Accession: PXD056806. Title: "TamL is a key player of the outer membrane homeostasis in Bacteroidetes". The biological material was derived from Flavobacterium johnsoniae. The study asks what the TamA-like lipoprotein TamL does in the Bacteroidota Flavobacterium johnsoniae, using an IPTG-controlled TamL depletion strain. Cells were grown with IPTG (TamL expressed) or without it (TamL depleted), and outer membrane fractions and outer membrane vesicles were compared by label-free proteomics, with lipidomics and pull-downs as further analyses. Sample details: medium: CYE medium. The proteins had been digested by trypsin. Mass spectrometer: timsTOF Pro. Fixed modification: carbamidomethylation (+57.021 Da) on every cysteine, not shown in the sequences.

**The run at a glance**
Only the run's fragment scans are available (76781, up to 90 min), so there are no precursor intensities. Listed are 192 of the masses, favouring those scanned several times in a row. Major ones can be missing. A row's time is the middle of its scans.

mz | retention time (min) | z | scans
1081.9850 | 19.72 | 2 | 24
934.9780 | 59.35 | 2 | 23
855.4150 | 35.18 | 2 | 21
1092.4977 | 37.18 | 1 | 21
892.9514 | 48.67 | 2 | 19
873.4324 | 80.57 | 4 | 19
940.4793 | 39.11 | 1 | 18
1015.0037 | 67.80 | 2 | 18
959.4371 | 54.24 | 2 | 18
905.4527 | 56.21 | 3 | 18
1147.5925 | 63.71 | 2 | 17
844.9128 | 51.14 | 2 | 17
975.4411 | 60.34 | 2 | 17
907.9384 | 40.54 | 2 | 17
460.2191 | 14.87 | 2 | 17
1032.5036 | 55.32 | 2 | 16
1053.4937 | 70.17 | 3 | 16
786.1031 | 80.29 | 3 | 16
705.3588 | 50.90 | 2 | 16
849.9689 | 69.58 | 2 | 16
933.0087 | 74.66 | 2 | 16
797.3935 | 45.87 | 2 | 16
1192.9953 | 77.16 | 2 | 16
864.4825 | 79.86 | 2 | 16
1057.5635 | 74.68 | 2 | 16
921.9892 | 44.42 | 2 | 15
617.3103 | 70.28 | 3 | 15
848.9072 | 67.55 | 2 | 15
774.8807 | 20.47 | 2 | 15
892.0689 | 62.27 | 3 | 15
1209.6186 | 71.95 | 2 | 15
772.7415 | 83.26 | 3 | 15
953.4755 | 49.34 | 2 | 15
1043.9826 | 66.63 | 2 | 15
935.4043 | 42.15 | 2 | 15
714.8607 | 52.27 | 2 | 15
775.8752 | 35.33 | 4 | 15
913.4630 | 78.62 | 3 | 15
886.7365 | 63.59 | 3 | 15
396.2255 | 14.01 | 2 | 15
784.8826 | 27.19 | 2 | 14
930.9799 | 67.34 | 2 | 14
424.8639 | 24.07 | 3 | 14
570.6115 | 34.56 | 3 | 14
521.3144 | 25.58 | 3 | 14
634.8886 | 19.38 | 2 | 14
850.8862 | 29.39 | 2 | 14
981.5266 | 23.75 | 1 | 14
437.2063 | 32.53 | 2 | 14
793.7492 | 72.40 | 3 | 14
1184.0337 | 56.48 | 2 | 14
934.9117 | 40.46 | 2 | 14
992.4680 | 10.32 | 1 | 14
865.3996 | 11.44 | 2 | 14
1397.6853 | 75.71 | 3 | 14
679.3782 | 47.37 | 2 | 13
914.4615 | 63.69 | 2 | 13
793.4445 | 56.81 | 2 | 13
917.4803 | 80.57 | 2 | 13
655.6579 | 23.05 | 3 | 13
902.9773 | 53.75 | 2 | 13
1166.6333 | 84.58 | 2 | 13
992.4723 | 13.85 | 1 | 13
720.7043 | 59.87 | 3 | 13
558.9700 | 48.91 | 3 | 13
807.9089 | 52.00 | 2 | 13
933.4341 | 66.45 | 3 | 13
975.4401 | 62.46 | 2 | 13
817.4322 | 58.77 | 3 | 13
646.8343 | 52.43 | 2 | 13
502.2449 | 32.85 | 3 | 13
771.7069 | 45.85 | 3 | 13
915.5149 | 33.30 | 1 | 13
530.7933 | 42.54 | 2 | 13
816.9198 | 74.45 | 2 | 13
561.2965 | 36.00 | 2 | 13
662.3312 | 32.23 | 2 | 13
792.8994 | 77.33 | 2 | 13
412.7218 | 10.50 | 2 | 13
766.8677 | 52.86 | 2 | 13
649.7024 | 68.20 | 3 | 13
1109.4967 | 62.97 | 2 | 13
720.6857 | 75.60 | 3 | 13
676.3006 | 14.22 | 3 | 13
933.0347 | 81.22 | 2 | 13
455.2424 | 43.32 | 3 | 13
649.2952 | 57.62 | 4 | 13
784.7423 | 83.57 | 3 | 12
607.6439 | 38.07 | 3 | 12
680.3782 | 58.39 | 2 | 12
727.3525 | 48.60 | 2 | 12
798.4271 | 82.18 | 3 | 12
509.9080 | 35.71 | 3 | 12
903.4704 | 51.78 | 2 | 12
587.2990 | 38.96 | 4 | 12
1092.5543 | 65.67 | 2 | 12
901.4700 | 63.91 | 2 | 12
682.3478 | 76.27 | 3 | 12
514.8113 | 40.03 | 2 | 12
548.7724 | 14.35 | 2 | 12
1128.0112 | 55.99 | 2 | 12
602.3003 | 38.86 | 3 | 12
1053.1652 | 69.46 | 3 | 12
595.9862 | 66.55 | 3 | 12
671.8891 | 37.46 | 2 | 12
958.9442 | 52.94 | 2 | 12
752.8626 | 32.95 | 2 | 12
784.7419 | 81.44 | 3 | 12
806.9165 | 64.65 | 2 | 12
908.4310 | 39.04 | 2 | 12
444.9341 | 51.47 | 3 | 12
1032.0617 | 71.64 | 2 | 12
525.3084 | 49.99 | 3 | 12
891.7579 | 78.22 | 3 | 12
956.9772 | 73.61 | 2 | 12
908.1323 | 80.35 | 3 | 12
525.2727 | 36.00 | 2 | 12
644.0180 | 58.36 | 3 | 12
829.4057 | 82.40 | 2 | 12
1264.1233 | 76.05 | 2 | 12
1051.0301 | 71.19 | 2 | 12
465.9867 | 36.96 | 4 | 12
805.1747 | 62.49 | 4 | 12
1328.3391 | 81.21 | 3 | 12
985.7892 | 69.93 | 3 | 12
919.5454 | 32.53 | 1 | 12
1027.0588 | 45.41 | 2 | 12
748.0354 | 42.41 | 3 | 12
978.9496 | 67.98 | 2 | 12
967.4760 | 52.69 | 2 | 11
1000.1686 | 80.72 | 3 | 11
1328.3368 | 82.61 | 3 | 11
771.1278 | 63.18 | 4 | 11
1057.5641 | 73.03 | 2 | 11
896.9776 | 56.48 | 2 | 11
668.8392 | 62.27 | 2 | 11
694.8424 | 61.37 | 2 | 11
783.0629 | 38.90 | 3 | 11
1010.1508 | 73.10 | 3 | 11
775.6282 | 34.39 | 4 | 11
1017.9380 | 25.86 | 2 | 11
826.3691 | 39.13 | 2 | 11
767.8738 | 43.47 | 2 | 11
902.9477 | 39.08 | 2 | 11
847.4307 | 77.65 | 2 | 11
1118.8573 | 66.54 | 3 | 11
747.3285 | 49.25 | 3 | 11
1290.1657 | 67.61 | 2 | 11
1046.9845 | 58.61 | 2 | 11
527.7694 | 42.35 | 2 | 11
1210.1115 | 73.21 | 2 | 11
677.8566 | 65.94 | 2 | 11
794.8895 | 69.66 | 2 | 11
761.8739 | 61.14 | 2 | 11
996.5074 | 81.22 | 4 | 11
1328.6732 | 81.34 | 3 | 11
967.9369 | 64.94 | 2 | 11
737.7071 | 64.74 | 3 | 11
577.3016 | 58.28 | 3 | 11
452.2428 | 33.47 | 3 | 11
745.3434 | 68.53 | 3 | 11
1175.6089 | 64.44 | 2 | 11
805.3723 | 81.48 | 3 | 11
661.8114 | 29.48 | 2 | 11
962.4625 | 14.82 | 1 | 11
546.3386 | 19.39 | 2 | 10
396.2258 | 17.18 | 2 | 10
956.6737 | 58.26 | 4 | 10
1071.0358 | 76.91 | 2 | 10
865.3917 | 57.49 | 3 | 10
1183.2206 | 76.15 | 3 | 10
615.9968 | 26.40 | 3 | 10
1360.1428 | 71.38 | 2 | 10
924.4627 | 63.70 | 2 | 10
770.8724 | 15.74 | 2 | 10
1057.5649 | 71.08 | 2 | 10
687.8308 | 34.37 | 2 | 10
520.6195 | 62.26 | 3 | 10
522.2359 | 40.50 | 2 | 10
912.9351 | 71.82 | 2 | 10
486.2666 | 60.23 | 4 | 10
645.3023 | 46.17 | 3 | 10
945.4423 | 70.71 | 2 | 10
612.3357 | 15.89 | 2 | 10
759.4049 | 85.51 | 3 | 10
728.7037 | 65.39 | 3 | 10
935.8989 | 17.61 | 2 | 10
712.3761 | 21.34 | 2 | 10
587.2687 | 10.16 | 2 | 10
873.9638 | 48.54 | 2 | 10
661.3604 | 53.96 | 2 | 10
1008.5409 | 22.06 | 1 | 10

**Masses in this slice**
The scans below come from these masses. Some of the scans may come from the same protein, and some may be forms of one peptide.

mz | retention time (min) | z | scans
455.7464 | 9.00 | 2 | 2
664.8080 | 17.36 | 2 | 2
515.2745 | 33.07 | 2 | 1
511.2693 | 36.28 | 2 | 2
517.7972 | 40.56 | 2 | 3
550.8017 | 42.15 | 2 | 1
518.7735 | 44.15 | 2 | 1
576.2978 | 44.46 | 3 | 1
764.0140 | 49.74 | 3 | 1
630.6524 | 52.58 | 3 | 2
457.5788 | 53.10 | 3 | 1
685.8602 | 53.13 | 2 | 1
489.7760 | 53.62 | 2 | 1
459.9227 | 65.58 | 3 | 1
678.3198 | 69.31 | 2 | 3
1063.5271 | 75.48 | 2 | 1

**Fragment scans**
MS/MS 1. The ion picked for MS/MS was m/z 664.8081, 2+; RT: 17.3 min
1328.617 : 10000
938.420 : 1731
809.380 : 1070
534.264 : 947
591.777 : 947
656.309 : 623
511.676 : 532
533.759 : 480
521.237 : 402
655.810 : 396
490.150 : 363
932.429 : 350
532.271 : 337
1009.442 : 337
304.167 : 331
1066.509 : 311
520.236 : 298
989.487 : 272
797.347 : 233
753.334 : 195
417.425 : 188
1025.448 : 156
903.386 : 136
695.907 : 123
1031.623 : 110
Annotation: y2 at 304.167; b4 at 520.236; y4 at 532.271; y8^2 at 533.759; parent-H2O^2 at 655.810; parent-NH3^2 at 656.309; b6 at 797.347; y6 at 809.380; y7 at 938.420; b8 at 1025.448; y8 at 1066.509
Candidate: FDKENYVEER
Match confidence: very strong

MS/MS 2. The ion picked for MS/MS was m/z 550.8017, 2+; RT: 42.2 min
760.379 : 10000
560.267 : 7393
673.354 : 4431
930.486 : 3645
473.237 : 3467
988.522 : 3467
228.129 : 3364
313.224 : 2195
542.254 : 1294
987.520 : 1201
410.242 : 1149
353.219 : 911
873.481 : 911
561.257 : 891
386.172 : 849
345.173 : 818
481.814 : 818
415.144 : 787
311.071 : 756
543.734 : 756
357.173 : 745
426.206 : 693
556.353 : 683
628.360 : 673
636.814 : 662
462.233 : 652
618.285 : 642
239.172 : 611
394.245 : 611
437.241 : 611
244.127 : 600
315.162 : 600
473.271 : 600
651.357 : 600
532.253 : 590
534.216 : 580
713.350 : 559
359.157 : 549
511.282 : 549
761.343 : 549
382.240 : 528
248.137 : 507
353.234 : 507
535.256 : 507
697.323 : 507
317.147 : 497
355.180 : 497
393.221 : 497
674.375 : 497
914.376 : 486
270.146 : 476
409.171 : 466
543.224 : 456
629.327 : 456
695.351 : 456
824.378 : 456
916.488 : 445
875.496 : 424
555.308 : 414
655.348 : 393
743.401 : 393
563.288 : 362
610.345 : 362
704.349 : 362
Annotation: y2-NH3 at 244.127; y3-NH3 at 359.157; b5-H2O at 410.242; y8^2 at 437.241; y4 at 473.237; y5-H2O at 542.254; y5 at 560.267; b7-H2O at 610.345; b7 at 628.360; y6-H2O at 655.348; y6 at 673.354; y7 at 760.379; y8 at 873.481; y9 at 930.486; y10 at 987.520
Candidate: LGGLSISPDNK
Match confidence: very strong

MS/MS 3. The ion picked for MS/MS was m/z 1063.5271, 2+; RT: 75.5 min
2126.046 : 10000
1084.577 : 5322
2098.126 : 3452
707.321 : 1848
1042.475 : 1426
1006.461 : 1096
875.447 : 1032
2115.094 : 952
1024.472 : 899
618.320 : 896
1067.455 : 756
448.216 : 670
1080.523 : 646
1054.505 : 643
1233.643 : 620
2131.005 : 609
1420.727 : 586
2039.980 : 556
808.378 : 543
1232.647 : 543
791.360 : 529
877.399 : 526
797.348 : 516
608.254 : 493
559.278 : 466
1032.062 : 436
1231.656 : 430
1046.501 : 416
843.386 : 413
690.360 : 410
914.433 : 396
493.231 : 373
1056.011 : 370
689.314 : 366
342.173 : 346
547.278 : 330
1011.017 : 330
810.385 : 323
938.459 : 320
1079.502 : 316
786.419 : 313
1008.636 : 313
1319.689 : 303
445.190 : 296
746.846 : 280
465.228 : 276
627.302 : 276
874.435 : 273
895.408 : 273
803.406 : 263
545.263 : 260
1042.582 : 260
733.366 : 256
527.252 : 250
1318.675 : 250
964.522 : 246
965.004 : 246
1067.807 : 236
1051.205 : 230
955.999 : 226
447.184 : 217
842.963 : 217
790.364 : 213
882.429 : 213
Annotation: int. SIED at 445.190; y4 at 448.216; b4 at 493.231; y5 at 547.278; b5 at 608.254; y6 at 618.320; b6-H2O at 689.314; b6 at 707.321; b7-H2O at 790.364; y8 at 803.406; b7 at 808.378; y9 at 874.435; b8-H2O at 877.399; b8 at 895.408; y18^2 at 938.459; b9-H2O at 1024.472; b9 at 1042.475; parent-H2O^2 at 1054.505; y11 at 1084.577; y12 at 1231.656; y13 at 1318.675; y13 isotope at 1319.689; parent at 2126.046
Candidate: YSIEDVTSFPIANAAVSDAR
Match confidence: very strong

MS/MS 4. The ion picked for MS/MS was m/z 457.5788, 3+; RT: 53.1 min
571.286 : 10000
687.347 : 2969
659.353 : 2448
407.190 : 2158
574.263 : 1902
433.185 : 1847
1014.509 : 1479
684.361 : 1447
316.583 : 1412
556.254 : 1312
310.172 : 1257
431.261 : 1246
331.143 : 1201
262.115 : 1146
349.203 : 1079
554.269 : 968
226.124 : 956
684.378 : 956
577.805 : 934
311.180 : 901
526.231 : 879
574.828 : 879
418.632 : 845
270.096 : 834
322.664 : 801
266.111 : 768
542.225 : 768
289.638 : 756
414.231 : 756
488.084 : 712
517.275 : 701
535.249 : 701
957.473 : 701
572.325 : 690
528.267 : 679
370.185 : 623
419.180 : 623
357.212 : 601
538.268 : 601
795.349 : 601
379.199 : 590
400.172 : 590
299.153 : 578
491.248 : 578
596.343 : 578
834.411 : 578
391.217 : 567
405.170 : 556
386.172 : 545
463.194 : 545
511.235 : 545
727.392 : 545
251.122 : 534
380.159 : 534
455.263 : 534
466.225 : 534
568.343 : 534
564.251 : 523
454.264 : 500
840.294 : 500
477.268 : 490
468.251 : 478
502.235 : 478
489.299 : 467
Annotation: y2 at 310.172; int. GCL at 331.143; b3 at 357.212; y3-NH3 at 407.190; b4 at 414.231; y4-NH3 at 554.269; b5-H2O at 556.254; y4 at 571.286; b5 at 574.263; a6 at 659.353; y5 at 684.378; b6 at 687.347; y7 at 957.473; y8 at 1014.509
Candidate: LDKGCLIFNYK
Match confidence: very strong

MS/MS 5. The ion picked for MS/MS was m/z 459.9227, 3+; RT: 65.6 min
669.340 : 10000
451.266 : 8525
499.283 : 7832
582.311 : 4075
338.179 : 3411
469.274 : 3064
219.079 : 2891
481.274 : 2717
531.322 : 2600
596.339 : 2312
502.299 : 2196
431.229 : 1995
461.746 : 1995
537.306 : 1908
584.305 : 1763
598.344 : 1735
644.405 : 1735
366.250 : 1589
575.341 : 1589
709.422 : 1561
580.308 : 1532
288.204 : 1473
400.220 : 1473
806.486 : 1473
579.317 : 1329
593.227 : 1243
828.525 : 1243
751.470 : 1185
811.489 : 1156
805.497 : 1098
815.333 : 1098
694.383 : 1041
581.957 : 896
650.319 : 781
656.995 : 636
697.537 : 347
Annotation: int. SM at 219.079; y2 at 338.179; b4 at 400.220; y7-H2O^2 at 431.229; y3 at 451.266; b5-H2O at 481.274; b5 at 499.283; b6-NH3 at 579.317; y4 at 582.311; b6 at 596.339; y5 at 669.340; b7 at 709.422
Candidate: DGVKVPISMIYR
Match confidence: very strong

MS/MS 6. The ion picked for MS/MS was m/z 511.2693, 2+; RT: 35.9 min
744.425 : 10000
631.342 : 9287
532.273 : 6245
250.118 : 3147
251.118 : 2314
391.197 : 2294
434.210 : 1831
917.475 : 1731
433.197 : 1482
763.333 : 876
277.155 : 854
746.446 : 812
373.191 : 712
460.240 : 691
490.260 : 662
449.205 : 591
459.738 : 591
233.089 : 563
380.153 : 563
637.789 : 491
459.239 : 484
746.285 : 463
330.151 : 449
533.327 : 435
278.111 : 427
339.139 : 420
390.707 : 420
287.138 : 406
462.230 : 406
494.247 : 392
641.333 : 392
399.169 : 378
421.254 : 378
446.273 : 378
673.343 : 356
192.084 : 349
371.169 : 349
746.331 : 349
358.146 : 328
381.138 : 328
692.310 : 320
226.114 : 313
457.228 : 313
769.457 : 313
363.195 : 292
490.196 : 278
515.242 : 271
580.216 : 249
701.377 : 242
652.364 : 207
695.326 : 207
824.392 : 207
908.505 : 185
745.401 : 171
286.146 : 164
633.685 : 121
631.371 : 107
Annotation: a2 at 250.118; int. YL at 277.155; b2 at 278.111; y2-H2O at 286.146; y2-NH3 at 287.138; b3-H2O at 373.191; b3 at 391.197; y3 at 433.197; int. VVEE at 457.228; b4 at 490.260; y4-NH3 at 515.242; y4 at 532.273; y5 at 631.342; y6 at 744.425
Candidate: NYLVVEER
Match confidence: very strong

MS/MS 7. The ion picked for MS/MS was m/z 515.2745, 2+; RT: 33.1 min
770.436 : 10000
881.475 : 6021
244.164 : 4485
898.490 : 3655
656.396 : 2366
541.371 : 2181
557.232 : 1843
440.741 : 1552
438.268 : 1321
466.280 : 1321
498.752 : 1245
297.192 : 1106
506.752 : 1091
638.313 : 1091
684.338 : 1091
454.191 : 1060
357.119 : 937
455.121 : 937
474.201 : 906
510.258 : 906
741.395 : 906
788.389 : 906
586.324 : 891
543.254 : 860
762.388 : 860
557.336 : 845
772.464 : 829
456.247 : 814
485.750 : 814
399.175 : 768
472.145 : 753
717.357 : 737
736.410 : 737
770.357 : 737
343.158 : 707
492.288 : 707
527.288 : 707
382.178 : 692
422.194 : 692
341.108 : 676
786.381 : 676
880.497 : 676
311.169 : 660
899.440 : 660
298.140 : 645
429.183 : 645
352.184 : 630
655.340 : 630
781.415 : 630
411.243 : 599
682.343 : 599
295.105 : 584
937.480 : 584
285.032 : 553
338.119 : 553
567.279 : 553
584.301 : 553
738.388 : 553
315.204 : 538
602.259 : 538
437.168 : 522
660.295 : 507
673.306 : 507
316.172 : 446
Annotation: y2 at 244.164; y3-H2O at 297.192; y3 at 315.204; int. NDI at 343.158; b3-NH3 at 357.119; y8-H2O^2 at 440.741; int. NDIL at 456.247; b4-NH3 at 472.145; parent-NH3^2 at 506.752; y5 at 541.371; b5 at 602.259; y6 at 656.396; y7 at 770.436; b7 at 786.381; y8-H2O at 880.497; y8-NH3 at 881.475; y8 at 898.490
Candidate: MQNDILAPK
Match confidence: very strong

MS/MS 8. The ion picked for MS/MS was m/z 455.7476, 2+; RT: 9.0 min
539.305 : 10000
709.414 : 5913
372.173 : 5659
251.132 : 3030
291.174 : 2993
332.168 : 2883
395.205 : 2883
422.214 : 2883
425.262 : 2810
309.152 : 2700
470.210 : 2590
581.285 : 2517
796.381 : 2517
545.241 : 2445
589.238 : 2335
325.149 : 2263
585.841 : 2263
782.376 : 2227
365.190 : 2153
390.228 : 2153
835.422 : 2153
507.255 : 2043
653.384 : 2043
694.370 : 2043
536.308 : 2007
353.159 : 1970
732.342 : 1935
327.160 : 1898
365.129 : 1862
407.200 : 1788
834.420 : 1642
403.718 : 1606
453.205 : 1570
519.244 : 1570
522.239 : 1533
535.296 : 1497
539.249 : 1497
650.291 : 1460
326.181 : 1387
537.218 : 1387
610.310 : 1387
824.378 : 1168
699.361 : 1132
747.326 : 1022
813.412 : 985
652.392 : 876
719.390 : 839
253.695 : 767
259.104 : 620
Annotation: b3 at 259.104; y7-NH3^2 at 403.718; int. GLNH at 422.214; y3 at 425.262; y4 at 539.305; y5 at 652.392; y6 at 709.414
Candidate: SNGLNHIR
Match confidence: very strong

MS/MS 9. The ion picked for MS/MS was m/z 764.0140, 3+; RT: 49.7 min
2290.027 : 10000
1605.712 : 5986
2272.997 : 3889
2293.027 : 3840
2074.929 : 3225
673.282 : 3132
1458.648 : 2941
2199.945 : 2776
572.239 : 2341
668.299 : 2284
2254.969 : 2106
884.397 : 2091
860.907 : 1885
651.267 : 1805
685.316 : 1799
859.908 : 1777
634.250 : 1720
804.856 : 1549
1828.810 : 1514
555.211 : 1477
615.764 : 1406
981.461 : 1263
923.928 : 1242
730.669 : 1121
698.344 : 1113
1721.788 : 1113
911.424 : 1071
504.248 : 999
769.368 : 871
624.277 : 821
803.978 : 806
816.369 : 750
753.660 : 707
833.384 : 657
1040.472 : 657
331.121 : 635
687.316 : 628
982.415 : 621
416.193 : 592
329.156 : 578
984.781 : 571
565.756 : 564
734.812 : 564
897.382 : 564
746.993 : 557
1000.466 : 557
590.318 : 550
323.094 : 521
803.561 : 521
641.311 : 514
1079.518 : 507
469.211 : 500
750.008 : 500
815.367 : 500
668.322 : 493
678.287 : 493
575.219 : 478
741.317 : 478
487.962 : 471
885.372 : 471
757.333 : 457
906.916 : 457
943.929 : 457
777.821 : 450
Annotation: y6 at 504.248; b5-NH3 at 555.211; b5 at 572.239; y13^2 at 615.764; y7-NH3 at 624.277; y7 at 641.311; b6-NH3 at 668.299; y14^2 at 673.282; b6 at 685.316; y8 at 698.344; y9 at 769.368; b7-NH3 at 815.367; y17^2 at 859.908; y10 at 884.397; b16-NH3^2 at 885.372; y18^2 at 923.928; y15 at 1458.648; y16 at 1605.712; y18-H2O at 1828.810; y20 at 2074.929; parent at 2290.027
Candidate: TNNNQLFLDTNMDAGHGGASGR
Match confidence: very strong

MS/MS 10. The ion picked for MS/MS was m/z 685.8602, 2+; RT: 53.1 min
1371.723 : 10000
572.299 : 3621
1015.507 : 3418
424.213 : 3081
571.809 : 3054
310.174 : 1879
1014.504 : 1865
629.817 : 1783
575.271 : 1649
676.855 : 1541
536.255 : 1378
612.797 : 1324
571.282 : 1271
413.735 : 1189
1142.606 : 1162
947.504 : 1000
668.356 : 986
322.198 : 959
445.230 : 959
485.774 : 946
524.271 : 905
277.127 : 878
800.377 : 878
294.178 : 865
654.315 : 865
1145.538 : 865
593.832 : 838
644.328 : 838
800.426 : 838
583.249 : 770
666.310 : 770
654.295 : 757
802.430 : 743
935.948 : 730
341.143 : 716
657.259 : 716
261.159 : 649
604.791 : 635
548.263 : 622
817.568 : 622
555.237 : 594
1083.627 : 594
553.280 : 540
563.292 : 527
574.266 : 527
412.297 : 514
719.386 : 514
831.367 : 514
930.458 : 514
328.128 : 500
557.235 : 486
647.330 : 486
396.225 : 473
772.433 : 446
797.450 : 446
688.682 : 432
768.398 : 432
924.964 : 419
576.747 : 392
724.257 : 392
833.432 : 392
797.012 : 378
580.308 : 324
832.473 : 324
Same neutral mass as scan 4, in a different charge state and at about the same time. Shared peaks include scan 4's b5, y2, y4 and y8.
Annotation: y2 at 310.174; b4-H2O at 396.225; y3 at 424.213; b5-NH3 at 557.235; y9-NH3^2 at 563.292; y4 at 571.282; y9^2 at 571.809; b5 at 574.266; b10^2 at 612.797; parent-H2O^2 at 676.855; a7 at 772.433; y6 at 797.450; b7 at 800.426; b8-NH3 at 930.458; b8 at 947.504; y8 at 1014.504; y9 at 1142.606
Candidate: LDKGCLIFNYK
Match confidence: very strong

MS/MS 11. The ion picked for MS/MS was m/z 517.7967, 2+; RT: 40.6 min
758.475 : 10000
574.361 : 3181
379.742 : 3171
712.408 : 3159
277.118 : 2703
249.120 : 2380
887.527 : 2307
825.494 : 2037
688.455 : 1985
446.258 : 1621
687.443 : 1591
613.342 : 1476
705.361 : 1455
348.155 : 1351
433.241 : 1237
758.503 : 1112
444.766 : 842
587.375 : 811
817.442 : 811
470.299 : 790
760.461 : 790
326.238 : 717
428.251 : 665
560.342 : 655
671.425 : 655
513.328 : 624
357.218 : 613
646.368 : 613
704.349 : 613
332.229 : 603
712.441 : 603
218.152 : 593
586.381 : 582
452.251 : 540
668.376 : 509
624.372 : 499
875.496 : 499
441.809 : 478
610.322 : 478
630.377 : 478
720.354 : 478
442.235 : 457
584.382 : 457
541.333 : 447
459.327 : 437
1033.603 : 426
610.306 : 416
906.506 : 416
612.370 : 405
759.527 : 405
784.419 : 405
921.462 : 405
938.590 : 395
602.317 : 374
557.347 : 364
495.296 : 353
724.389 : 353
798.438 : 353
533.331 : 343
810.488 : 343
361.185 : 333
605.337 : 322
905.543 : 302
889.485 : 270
Annotation: y2 at 218.152; a2 at 249.120; b2 at 277.118; b3 at 348.155; y7^2 at 379.742; y4-H2O at 428.251; y4 at 446.258; int. LKDL at 470.299; y5 at 574.361; y6 at 687.443; b6 at 704.349; y7 at 758.475; b7 at 817.442; y8 at 887.527
Candidate: FEALKDLAK
Match confidence: very strong

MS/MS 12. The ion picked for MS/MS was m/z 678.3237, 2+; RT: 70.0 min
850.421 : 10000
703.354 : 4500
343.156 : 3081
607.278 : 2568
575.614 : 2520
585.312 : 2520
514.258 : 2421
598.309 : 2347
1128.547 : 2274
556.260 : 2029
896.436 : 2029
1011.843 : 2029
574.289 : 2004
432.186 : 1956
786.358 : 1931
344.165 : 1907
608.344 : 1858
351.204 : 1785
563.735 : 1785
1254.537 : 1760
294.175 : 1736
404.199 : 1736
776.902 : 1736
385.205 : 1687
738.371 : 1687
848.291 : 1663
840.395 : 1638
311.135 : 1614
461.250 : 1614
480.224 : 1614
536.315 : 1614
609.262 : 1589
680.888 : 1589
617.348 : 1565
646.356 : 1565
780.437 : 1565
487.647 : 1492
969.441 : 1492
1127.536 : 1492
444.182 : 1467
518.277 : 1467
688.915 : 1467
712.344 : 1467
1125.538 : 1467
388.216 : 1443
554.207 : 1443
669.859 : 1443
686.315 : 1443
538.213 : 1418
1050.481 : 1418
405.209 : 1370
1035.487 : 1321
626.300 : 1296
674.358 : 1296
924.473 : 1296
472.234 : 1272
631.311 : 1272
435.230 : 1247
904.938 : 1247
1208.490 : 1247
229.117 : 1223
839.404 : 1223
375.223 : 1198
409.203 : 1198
Annotation: b2 at 229.117; b3 at 343.156; y5-NH3 at 686.315; y5 at 703.354; y6 at 850.421; y8 at 1127.536
Candidate: IDNYFWLNDR
Match confidence: strong

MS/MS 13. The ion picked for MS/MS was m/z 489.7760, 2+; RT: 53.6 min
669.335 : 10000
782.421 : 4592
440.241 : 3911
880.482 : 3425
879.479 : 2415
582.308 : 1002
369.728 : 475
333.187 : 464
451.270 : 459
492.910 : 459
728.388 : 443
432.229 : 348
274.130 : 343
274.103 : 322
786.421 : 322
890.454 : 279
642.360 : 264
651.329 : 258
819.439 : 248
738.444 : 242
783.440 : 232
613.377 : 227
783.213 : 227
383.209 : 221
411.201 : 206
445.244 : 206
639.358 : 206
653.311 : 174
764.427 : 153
Against scan 5, the neutral mass is about 399.21 Da lighter. Shared peaks include that scan's y3, y4 and y5.
Annotation: y6-NH3^2 at 383.209; y7^2 at 440.241; y3 at 451.270; y4 at 582.308; y5-H2O at 651.329; y5 at 669.335; y6-H2O at 764.427; y6 at 782.421; b7-H2O at 786.421; y7 at 879.479
Candidate: VPISMIYR
Match confidence: very strong

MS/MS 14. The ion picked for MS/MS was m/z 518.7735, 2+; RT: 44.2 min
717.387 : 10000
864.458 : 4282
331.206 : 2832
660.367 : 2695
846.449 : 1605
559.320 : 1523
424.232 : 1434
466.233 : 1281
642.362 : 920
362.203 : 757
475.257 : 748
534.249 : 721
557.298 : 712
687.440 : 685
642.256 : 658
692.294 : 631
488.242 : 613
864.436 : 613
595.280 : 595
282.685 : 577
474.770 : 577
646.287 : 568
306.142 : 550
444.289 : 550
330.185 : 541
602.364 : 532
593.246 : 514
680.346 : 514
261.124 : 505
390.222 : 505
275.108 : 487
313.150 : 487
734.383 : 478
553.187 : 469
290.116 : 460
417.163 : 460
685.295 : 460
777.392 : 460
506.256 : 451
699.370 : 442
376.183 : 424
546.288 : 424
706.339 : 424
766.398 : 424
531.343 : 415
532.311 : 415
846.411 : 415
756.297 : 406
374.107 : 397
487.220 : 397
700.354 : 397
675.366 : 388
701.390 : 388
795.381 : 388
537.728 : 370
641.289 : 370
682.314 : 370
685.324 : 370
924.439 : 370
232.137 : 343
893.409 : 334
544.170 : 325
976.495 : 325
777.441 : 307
Annotation: y2 at 232.137; int. TFG at 306.142; y3 at 331.206; y4 at 444.289; y5 at 559.320; b6 at 593.246; y6-H2O at 642.362; y6 at 660.367; y7-H2O at 699.370; y7-NH3 at 700.354; b7 at 706.339; y7 at 717.387; y8-H2O at 846.449; y8 at 864.458
Candidate: ATFGTDIVGR
Match confidence: very strong

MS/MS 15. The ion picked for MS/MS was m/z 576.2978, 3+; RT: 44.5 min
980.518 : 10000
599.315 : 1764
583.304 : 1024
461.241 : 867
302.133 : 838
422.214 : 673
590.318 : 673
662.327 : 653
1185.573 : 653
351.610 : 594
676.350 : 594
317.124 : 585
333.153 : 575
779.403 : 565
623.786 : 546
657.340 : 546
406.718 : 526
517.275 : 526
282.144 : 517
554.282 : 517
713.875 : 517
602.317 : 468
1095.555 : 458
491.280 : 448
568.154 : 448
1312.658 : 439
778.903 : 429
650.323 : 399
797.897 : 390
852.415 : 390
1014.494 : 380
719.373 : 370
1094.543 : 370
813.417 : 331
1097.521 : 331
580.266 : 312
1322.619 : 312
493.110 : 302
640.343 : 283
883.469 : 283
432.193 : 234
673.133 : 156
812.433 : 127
Annotation: b3 at 302.133; y7^2 at 406.718; int. ANVH at 422.214; int. EIFA at 461.241; y11^2 at 583.304; y5 at 599.315; y7 at 812.433; y8 at 883.469; y9 at 980.518; y10 at 1094.543; y10 isotope at 1095.555; y12 at 1312.658
Candidate: ATEIFANPANVHEVSK
Match confidence: very strong

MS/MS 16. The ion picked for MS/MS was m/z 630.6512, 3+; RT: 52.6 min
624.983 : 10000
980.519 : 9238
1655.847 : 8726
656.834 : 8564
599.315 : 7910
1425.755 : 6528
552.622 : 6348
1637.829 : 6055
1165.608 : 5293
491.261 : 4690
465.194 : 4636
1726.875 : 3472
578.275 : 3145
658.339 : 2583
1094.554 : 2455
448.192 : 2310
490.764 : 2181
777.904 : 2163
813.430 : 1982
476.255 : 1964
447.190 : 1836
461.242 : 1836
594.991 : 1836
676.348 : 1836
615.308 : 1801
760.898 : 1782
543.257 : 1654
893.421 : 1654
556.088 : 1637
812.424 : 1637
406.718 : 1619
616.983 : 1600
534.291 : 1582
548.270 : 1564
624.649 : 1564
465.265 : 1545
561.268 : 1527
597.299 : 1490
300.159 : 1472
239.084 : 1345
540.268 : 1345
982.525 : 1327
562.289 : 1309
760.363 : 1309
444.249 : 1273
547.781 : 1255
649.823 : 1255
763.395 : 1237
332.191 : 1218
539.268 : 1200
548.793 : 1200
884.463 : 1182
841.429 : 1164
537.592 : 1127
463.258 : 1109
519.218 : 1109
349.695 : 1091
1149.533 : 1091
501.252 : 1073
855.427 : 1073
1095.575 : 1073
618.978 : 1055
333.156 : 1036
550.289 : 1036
Against scan 15, this peptide measures about 163.06 Da heavier. Recurring here: that scan's y5, y7, y7^2, y9 and y10. Moved by the same mass: scan 15's b3 to 465.194 (b4 here).
Annotation: y5^2 at 300.159; int. FAN at 333.156; y6^2 at 349.695; y7^2 at 406.718; y4-H2O at 444.249; b4-H2O at 447.190; int. EIFA at 461.242; b4 at 465.194; y9^2 at 490.764; y10-NH3^2 at 539.268; y10^2 at 547.781; a5 at 550.289; y15^3 at 552.622; b5 at 578.275; y5 at 599.315; parent-H2O^3 at 624.649; parent-NH3^3 at 624.983; y12^2 at 656.834; y14^2 at 777.904; y7 at 812.424; y16-NH3^2 at 855.427; b8-NH3 at 893.421; y9 at 980.519; y10 at 1094.554; y11 at 1165.608; y13 at 1425.755; y15-H2O at 1637.829; y15 at 1655.847; y16 at 1726.875
Candidate: YATEIFANPANVHEVSK
Match confidence: very strong

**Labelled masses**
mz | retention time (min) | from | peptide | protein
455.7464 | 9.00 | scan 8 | SNGLNHIR | Proline-specific endopeptidase (A5FGU1)
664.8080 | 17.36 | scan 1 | FDKENYVEER | Proline-specific endopeptidase (A5FGU1)
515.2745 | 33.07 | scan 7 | MQNDILAPK | Proline-specific endopeptidase (A5FGU1)
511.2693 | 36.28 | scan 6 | NYLVVEER | Proline-specific endopeptidase (A5FGU1)
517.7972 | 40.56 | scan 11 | FEALKDLAK | Proline-specific endopeptidase (A5FGU1)
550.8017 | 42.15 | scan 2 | LGGLSISPDNK | Proline-specific endopeptidase (A5FGU1)
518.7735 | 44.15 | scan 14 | ATFGTDIVGR | Proline-specific endopeptidase (A5FGU1)
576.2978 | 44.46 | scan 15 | ATEIFANPANVHEVSK | Nucleoid-associated protein (A0A1M5JEX9)
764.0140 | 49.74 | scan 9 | TNNNQLFLDTNMDAGHGGASGR | Proline-specific endopeptidase (A5FGU1)
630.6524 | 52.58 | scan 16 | YATEIFANPANVHEVSK | Nucleoid-associated protein (A0A1M5JEX9)
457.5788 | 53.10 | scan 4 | LDKGCLIFNYK | Nucleoid-associated protein (A0A1M5JEX9)
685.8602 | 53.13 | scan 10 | LDKGCLIFNYK | Nucleoid-associated protein (A0A1M5JEX9)
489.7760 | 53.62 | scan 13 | VPISMIYR | Proline-specific endopeptidase (A5FGU1)
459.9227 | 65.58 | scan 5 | DGVKVPISMIYR | Proline-specific endopeptidase (A5FGU1)
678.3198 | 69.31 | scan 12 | IDNYFWLNDR | Proline-specific endopeptidase (A5FGU1)
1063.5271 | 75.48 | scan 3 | YSIEDVTSFPIANAAVSDAR | Nucleoid-associated protein (A0A1M5JEX9)

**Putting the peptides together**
- Scans 1, 2, 5, 6, 7, 8, 9, 11, 12, 13 and 14: 11 peptides of Proline-specific endopeptidase (Fjoh_2556, A5FGU1). These scans cover residues 1-9, 25-34, 130-140, 142-151, 330-345, 415-424, 431-442 and 643-673 of its 686 residues.
- Scans 3, 4, 10, 15 and 16: 4 peptides of Nucleoid-associated protein (SAMN05444388_102499, A0A1M5JEX9). These scans cover residues 75-91, 163-173 and 281-300 of its 352 residues.